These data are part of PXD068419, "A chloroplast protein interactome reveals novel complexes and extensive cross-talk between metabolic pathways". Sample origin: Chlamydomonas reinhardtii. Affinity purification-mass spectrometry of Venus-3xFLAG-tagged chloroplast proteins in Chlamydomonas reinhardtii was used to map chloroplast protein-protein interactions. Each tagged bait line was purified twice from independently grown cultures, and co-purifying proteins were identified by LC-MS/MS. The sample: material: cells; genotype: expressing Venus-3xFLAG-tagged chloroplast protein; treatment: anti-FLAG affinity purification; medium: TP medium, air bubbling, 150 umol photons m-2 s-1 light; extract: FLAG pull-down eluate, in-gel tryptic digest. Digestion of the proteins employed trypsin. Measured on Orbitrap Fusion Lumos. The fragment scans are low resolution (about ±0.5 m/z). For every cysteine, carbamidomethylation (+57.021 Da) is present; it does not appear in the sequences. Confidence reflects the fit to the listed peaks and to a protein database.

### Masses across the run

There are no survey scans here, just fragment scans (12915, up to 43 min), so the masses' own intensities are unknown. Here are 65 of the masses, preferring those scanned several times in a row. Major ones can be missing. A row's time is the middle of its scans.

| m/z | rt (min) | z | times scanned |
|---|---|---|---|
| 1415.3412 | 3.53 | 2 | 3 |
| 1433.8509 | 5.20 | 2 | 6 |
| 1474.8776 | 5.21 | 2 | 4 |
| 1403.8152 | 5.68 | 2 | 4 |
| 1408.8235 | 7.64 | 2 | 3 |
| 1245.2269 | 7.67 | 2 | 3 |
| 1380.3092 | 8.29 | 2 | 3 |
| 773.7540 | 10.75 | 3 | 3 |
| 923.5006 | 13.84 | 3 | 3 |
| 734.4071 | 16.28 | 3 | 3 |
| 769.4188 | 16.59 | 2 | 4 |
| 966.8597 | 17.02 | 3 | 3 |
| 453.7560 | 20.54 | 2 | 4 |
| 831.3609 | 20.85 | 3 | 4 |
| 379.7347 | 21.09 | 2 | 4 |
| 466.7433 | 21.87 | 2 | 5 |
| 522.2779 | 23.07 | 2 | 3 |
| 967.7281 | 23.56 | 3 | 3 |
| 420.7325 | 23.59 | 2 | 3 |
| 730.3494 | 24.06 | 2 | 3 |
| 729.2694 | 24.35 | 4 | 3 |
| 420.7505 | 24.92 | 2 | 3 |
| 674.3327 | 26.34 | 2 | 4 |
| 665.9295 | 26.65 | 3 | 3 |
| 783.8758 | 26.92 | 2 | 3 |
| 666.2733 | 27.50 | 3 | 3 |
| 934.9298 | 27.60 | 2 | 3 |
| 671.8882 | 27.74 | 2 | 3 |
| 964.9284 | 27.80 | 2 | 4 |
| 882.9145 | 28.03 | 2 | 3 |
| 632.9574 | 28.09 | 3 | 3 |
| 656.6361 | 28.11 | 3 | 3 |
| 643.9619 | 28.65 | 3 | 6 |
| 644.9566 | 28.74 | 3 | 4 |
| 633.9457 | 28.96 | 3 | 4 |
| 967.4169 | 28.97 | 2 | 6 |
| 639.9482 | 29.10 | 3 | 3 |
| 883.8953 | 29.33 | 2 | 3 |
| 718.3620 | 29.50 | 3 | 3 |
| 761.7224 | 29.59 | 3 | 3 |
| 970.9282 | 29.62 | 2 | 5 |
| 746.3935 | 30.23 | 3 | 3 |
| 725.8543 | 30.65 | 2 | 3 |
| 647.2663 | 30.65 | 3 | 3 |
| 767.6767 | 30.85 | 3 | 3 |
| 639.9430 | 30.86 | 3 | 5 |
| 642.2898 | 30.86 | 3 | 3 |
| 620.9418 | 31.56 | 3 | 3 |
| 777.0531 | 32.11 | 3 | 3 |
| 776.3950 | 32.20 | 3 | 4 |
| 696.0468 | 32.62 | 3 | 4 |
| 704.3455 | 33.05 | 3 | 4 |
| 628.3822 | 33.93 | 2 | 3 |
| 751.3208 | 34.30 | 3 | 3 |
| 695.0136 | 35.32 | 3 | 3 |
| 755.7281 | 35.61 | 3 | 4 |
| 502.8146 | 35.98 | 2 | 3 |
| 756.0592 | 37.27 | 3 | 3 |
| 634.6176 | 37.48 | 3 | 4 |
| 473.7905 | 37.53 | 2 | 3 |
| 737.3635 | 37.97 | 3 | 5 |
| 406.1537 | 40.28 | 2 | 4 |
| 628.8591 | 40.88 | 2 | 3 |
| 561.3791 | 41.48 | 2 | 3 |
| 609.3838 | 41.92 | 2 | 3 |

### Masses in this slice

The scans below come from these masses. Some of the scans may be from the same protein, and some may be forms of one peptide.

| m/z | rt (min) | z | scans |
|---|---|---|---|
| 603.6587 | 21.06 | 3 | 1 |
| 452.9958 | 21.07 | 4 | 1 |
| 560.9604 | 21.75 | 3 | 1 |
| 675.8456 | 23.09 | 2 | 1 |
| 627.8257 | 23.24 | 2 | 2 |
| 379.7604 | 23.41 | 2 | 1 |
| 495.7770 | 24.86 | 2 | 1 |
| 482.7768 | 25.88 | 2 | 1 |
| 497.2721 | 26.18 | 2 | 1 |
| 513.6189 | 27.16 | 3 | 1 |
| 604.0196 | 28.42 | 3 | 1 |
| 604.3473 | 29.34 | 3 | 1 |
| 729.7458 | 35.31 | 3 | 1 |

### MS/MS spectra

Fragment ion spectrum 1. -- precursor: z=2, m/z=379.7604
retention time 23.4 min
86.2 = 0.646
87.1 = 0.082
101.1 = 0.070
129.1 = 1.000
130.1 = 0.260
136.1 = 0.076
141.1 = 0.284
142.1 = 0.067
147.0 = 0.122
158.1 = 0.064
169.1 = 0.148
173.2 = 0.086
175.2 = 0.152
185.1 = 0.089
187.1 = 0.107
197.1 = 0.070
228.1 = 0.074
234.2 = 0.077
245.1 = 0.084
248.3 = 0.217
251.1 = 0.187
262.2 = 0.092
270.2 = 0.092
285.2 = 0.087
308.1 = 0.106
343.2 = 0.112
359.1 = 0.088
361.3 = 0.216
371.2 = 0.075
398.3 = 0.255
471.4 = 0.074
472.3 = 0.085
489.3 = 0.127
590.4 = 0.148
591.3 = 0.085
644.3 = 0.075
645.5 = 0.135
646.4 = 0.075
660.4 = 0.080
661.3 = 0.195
Ranking:
1. LGVKLTK [firm, 98%]
Assignments: 129.1 (y(1)-H2O), 398.3 (b(4)), 248.3 (y(2)), 361.3 (y(3)), 645.5 (y(6)), 489.3 (y(4)), 147.0 (y(1)), 270.2 (b(3)), 646.4 (y(6) isotope), 471.4 (y(4)-H2O)

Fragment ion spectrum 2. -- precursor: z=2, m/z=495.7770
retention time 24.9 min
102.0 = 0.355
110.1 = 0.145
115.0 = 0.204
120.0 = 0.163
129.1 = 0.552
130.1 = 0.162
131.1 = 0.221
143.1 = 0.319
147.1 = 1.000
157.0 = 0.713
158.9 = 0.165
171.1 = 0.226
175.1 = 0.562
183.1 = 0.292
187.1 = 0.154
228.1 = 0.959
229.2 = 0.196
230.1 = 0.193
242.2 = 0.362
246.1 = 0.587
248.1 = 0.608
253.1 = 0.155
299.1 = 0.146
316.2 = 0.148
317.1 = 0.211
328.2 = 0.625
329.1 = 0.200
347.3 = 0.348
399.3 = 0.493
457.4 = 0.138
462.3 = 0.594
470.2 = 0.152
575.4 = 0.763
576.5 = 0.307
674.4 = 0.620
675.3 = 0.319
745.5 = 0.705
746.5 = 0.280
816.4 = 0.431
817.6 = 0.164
Ranking:
1. SSAAVIDVTK [firm, 99%]
Assignments: 147.1 (y(1) or a(2)), 228.1 (b(3)-H2O), 575.4 (y(5)), 157.0 (b(2)-H2O), 745.5 (y(7)), 674.4 (y(6)), 248.1 (y(2)), 462.3 (y(4)), 246.1 (b(3)), 175.1 (b(2)), 129.1 (y(1)-H2O), 816.4 (y(8)), 347.3 (y(3)), 675.3 (y(6) isotope), 576.5 (y(5) isotope), 746.5 (y(7) isotope), 317.1 (b(4)), 817.6 (y(8) isotope), 299.1 (b(4)-H2O)

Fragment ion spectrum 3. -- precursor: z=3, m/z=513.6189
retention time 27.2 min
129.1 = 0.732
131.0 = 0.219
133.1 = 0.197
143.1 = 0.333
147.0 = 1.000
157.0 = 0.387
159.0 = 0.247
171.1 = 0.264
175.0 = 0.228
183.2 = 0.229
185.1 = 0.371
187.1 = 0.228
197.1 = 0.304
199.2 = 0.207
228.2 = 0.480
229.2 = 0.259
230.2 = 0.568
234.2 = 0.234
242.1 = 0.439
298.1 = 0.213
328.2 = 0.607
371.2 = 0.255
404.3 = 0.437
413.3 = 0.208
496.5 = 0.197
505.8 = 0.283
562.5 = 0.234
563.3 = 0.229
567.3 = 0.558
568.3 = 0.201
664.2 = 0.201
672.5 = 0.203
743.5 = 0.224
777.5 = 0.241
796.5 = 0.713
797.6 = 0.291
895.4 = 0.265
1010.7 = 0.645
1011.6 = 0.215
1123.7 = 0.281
Against scan 2, the neutral mass is about 548.30 Da heavier. The peaks in common include that scan's b(2). Moved by the same mass: that scan's y(2) to 796.5 (y(7) here), y(3) to 895.4 (y(8) here), y(4) to 1010.7 (y(9) here), y(5) to 1123.7 (y(10) here).
Ranking:
1. SSAAVIDVTKYGISK [firm, 99%]
Assignments: 147.0 (y(1) or a(2)), 129.1 (y(1)-H2O), 796.5 (y(7)), 1010.7 (y(9)), 567.3 (y(5)), 228.2 (b(3)-H2O), 404.3 (y(4)), 157.0 (b(2)-H2O), 797.6 (y(7) isotope), 505.8 (y(9)(2+)), 1123.7 (y(10)), 895.4 (y(8)), 159.0 (b(4)(2+)), 562.5 (y(10)(2+)), 234.2 (y(2)), 175.0 (b(2)), 743.5 (b(8)), 1011.6 (y(9) isotope)

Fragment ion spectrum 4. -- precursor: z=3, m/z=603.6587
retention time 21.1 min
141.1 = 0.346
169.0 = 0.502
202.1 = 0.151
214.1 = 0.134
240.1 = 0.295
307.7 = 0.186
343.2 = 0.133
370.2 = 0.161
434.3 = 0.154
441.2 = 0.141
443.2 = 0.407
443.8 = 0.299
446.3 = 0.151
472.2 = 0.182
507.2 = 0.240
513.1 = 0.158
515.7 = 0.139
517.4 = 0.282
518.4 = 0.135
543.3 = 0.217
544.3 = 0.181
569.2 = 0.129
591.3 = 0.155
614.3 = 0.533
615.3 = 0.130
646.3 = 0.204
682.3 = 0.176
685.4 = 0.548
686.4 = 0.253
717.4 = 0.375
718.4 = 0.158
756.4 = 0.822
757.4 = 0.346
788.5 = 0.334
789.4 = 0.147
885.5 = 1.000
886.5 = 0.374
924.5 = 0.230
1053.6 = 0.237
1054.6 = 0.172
Ranking:
1. KSGGAAAAAAPAPAAEAGGKGK [firm, 99%]
Assignments: 885.5 (y(10)), 756.4 (b(10)), 685.4 (b(9)), 614.3 (b(8)), 443.2 (y(10)(2+)), 717.4 (y(8)), 886.5 (y(10) isotope), 757.4 (b(10) isotope), 788.5 (y(9)), 517.4 (y(6)), 686.4 (b(9) isotope), 1053.6 (y(12)), 924.5 (b(12)), 543.3 (b(7)), 646.3 (y(7)), 307.7 (b(8)(2+)), 472.2 (b(6)), 682.3 (b(17)(2+)), 1054.6 (y(12) isotope), 718.4 (y(8) isotope), 513.1 (y(19)(3+)), 446.3 (y(5)), 789.4 (y(9) isotope), 343.2 (b(9)(2+)), 615.3 (b(8) isotope)

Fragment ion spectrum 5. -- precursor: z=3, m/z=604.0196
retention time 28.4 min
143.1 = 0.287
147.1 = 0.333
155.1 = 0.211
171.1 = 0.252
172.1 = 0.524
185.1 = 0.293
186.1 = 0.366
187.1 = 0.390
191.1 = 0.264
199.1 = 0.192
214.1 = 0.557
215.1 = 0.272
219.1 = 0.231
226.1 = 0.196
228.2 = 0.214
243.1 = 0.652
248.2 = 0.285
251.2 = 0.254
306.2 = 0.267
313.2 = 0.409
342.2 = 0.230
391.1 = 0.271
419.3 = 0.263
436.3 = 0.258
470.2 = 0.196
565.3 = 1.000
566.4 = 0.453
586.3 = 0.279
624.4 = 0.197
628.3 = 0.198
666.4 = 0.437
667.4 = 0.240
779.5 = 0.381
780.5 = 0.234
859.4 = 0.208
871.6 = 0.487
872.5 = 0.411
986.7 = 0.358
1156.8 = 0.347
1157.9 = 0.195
Ranking:
1. NGAVVNVGIDPSKVVITK [firm, 99%]
Assignments: 243.1 (b(3)), 172.1 (b(2)), 871.6 (y(8)), 986.7 (y(9)), 1156.8 (y(11)), 147.1 (y(1)), 248.2 (y(2)), 419.3 (y(12)(3+)), 436.3 (y(8)(2+)), 342.2 (b(4)), 155.1 (b(2)-NH3), 628.3 (y(12)(2+)), 470.2 (b(10)(2+)), 226.1 (b(3)-NH3), 1157.9 (y(11) isotope)

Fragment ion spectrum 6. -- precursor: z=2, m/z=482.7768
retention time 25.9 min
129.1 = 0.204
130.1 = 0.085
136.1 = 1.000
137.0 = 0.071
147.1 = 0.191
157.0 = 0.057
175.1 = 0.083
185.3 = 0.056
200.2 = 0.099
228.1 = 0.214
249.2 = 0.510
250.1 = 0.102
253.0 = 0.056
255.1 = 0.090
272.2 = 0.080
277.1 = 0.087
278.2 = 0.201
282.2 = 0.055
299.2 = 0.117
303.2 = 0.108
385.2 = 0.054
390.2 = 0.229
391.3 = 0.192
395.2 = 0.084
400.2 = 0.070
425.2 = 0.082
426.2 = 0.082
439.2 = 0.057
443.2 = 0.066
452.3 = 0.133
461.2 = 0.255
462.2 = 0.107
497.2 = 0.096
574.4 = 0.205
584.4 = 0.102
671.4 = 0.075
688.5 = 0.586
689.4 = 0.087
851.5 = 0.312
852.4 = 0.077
Ranking:
1. IYNLASGVK [firm, 99%]
Assignments: 136.1 (Imm-Y), 688.5 (y(7)), 249.2 (a(2)), 851.5 (y(8)), 461.2 (y(5)), 390.2 (y(4)), 228.1 (y(2)-H2O), 574.4 (y(6)), 129.1 (y(1)-H2O), 147.1 (y(1)), 303.2 (y(3)), 462.2 (y(5) isotope), 277.1 (b(2)), 689.4 (y(7) isotope), 426.2 (y(8)(2+)), 852.4 (y(8) isotope), 671.4 (y(7)-NH3), 443.2 (y(5)-H2O)

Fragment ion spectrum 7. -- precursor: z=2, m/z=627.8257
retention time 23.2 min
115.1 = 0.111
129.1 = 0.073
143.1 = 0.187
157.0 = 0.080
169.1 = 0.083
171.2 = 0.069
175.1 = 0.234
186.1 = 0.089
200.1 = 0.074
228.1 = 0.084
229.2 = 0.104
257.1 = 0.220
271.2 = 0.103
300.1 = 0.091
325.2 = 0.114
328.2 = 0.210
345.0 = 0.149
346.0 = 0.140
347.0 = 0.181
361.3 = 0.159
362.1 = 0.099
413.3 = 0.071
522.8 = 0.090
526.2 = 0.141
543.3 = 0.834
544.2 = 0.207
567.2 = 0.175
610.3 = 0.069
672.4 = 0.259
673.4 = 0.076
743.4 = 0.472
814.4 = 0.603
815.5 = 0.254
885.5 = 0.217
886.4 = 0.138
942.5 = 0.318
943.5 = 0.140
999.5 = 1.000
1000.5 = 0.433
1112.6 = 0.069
Ranking:
1. AAIGGAAAEPAAER [firm, 99%]
Assignments: 999.5 (y(11)), 543.3 (y(5)), 814.4 (y(8)), 743.4 (y(7)), 1000.5 (y(11) isotope), 942.5 (y(10)), 672.4 (y(6)), 815.5 (y(8) isotope), 175.1 (y(1)), 885.5 (y(9)), 544.2 (y(5) isotope), 143.1 (b(2)), 526.2 (y(5)-NH3), 943.5 (y(10) isotope), 886.4 (y(9) isotope), 115.1 (a(2)), 228.1 (a(3)), 157.0 (y(1)-H2O), 673.4 (y(6) isotope), 413.3 (a(6)), 1112.6 (y(12))

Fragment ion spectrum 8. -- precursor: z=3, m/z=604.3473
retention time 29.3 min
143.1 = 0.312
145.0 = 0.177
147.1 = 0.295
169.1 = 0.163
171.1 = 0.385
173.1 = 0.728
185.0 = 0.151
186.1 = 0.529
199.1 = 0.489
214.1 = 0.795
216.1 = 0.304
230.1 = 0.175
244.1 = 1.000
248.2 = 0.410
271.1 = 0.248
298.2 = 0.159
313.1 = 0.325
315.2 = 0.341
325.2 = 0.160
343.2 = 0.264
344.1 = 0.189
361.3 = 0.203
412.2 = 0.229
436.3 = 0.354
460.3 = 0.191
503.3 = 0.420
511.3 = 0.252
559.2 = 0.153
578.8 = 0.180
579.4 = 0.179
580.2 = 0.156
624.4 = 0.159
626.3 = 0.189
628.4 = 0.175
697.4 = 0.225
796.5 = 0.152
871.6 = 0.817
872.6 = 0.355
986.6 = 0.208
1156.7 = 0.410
Compared with scan 5, this peptide measures about 0.98 Da heavier. Shared peaks include that scan's y(1), y(2), y(8), y(8)(2+), y(9), y(11) and y(12)(2+).
Ranking:
1. N(deam)GAVVNVGIDPSKVVITK [firm, 98%]
Assignments: 244.1 (b(3)), 871.6 (y(8)), 173.1 (b(2)), 248.2 (y(2)), 1156.7 (y(11)), 872.6 (y(8) isotope), 436.3 (y(8)(2+)), 315.2 (a(4)), 216.1 (a(3)), 147.1 (y(1)), 343.2 (b(4)), 986.6 (y(9)), 361.3 (y(3)), 460.3 (y(4)), 578.8 (y(11)(2+)), 145.0 (a(2)), 628.4 (y(12)(2+)), 230.1 (y(2)-H2O), 325.2 (b(4)-H2O)

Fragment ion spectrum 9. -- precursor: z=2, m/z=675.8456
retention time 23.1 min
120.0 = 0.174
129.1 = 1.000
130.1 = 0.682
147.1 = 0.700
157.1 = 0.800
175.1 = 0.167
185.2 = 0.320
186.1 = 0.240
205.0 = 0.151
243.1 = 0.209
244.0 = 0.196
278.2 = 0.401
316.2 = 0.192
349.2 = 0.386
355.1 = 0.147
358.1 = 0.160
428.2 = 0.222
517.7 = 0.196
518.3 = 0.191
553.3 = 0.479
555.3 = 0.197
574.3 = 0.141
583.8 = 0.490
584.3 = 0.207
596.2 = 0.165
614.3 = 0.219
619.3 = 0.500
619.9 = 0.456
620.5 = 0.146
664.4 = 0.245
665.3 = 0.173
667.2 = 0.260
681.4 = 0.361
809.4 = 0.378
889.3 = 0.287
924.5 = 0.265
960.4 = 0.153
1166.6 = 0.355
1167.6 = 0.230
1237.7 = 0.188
Ranking:
1. IAGGQDKQGFAMK [firm, 99%]
Assignments: 129.1 (y(1)-H2O), 157.1 (a(2)), 147.1 (y(1)), 619.3 (y(12)(2+)), 583.8 (y(11)(2+)), 553.3 (y(5)), 278.2 (y(2)), 349.2 (y(3)), 809.4 (y(7)), 681.4 (y(6)), 1166.6 (y(11)), 185.2 (b(2)), 924.5 (y(8)), 664.4 (y(6)-NH3), 1167.6 (y(11) isotope), 555.3 (y(10)(2+)), 1237.7 (y(12)), 120.0 (Imm-F)

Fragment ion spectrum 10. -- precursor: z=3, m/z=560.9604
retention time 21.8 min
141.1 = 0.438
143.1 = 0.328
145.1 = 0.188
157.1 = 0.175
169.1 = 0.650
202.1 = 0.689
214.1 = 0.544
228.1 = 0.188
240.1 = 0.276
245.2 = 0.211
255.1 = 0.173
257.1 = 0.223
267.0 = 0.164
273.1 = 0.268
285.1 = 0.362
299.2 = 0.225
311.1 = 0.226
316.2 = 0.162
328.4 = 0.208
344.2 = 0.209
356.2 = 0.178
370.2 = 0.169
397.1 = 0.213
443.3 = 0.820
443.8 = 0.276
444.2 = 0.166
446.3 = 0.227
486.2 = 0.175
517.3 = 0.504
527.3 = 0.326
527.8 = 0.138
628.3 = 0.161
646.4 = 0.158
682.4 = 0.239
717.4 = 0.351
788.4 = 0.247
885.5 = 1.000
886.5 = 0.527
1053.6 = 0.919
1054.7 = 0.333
Relative to scan 4, the neutral mass is about 128.09 Da lighter. The peaks in common include scan 4's y(5), y(6), y(7), y(8), y(9), y(10), y(10)(2+) and y(12). Moved by the same mass: that scan's b(6) to 344.2 (b(5) here), b(8) to 486.2 (b(7) here), b(10) to 628.3 (b(9) here).
Ranking:
1. SGGAAAAAAPAPAAEAGGKGK [firm, 99%]
Assignments: 885.5 (y(10)), 1053.6 (y(12)), 443.3 (y(10)(2+)), 202.1 (b(3)), 886.5 (y(10) isotope), 517.3 (y(6)), 717.4 (y(8)), 1054.7 (y(12) isotope), 527.3 (y(12)(2+)), 273.1 (b(4)), 788.4 (y(9)), 446.3 (y(5)), 397.1 (b(6)-H2O), 245.2 (a(4)), 344.2 (b(5)), 145.1 (b(2)), 486.2 (b(7)), 255.1 (b(4)-H2O), 316.2 (a(5)), 628.3 (b(9)), 646.4 (y(7))

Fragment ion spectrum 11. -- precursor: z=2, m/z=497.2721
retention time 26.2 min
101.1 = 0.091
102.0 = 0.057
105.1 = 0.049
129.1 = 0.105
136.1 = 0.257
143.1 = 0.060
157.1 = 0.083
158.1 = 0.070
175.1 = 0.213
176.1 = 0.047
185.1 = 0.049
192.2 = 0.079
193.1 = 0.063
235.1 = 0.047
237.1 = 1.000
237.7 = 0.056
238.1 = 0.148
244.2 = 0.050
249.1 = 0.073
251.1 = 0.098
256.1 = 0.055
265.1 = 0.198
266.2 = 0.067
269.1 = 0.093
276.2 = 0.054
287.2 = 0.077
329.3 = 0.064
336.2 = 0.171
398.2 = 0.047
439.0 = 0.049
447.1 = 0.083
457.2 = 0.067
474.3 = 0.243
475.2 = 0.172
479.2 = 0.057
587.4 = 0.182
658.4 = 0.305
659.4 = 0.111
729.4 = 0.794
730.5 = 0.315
Ranking:
1. TYAAIGLER [firm, 99%]
Assignments: 237.1 (a(2)), 729.4 (y(7)), 730.5 (y(7) isotope), 658.4 (y(6)), 136.1 (Imm-Y), 474.3 (y(4)), 175.1 (y(1)), 265.1 (b(2)), 587.4 (y(5)), 336.2 (b(3)), 659.4 (y(6) isotope), 157.1 (y(1)-H2O), 287.2 (y(2)-NH3), 457.2 (y(4)-NH3), 237.7 (y(4)(2+))

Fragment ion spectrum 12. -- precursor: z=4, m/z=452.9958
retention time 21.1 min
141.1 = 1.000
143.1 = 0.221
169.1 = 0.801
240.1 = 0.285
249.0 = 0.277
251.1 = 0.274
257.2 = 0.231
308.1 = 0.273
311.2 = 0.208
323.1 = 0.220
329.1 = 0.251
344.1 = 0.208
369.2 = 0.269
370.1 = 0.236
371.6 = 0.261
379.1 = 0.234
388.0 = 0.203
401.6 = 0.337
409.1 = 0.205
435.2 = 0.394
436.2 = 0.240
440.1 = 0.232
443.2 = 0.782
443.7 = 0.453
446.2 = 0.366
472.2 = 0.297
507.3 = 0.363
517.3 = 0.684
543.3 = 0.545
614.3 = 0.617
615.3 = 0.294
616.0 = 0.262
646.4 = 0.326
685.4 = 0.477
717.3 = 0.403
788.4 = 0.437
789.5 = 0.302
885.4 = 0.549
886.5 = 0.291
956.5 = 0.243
The same neutral mass as scan 4, at another charge and at about the same time. Recurring here: that scan's b(9), y(5), y(6), y(7), y(8), y(9), y(10) and y(10)(2+).
Ranking:
1. KSGGAAAAAAPAPAAEAGGKGK [firm, 99%]
Assignments: 443.2 (y(10)(2+)), 517.3 (y(6)), 614.3 (b(8)), 885.4 (y(10)), 543.3 (b(7)), 685.4 (b(9)), 788.4 (y(9)), 717.3 (y(8)), 446.2 (y(5)), 646.4 (y(7)), 472.2 (b(6)), 615.3 (b(8) isotope), 886.5 (y(10) isotope), 308.1 (b(8)(2+)), 956.5 (y(11))

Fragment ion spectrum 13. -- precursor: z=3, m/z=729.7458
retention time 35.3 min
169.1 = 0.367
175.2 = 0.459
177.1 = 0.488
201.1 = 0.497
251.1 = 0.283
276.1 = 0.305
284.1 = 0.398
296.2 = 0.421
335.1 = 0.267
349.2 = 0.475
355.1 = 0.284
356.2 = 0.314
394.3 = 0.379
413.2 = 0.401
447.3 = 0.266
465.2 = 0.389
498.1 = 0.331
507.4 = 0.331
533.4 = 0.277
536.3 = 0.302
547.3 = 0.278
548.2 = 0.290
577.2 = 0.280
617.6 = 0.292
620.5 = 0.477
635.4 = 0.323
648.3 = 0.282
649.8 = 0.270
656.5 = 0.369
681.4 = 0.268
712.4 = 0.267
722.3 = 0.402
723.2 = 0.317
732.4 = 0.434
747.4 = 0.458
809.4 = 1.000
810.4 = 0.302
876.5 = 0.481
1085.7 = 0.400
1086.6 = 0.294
Ranking:
1. APAPVVPVPADALLEVAEVTTK [good, 90%]
Assignments: 876.5 (y(8) or y(17)(2+)), 349.2 (y(3)), 175.2 (y(3)(2+)), 747.4 (y(7)), 1085.7 (b(12)), 656.5 (b(14)(2+)), 169.1 (b(2)), 1086.6 (b(12) isotope), 648.3 (y(6)), 577.2 (y(5)), 712.4 (b(15)-H2O(2+) or b(15)-NH3(2+))

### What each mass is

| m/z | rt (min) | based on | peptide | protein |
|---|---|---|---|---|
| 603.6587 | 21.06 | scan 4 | KSGGAAAAAAPAPAAEAGGKGK | Uncharacterized protein (A8HVK4) |
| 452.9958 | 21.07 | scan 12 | KSGGAAAAAAPAPAAEAGGKGK | Uncharacterized protein (A8HVK4) |
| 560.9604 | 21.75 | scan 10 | SGGAAAAAAPAPAAEAGGKGK | Uncharacterized protein (A8HVK4) |
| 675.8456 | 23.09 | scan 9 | IAGGQDKQGFAMK | 40S ribosomal protein S6 (A8J1G8) |
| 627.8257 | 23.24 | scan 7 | AAIGGAAAEPAAER | C2H2-type domain-containing protein (A8J2L0) |
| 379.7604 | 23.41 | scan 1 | LGVKLTK | Adenosylhomocysteinase (A8IXE0) |
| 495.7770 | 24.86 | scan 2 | SSAAVIDVTK | Large ribosomal subunit protein uL15/eL18 domain-containing protein (A8I2T0) |
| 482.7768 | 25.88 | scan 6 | IYNLASGVK | Choice-of-anchor I domain-containing protein (A8JGF3) |
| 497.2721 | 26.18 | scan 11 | TYAAIGLER | Choice-of-anchor I domain-containing protein (A8JGF3) |
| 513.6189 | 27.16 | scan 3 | SSAAVIDVTKYGISK | Large ribosomal subunit protein uL15/eL18 domain-containing protein (A8I2T0) |
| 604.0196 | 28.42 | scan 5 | NGAVVNVGIDPSKVVITK | Uncharacterized protein (A8HMG7) |
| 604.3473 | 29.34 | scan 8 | N(deam)GAVVNVGIDPSKVVITK | Uncharacterized protein (A8HMG7) |
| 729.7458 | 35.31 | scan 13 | APAPVVPVPADALLEVAEVTTK | C2H2-type domain-containing protein (A8J2L0) |

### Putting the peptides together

- Scans 2 and 3: 2 peptides of Large ribosomal subunit protein uL15/eL18 domain-containing protein (CHLRE_02g115200v5, A8I2T0). These scans cover residues 95-109 of its 147 residues.
- Scans 4, 10 and 12: 2 peptides of Uncharacterized protein (CHLRE_06g273600v5, A8HVK4). These scans cover residues 157-178 of its 182 residues.
- Scans 6 and 11: 2 peptides of Choice-of-anchor I domain-containing protein (CHLRE_08g359300v5, A8JGF3). These scans cover residues 150-158 and 508-516 of its 594 residues.
- Scans 7 and 13: 2 peptides of C2H2-type domain-containing protein (CHLRE_03g152150v5, A8J2L0). These scans cover residues 231-244 and 303-324 of its 413 residues.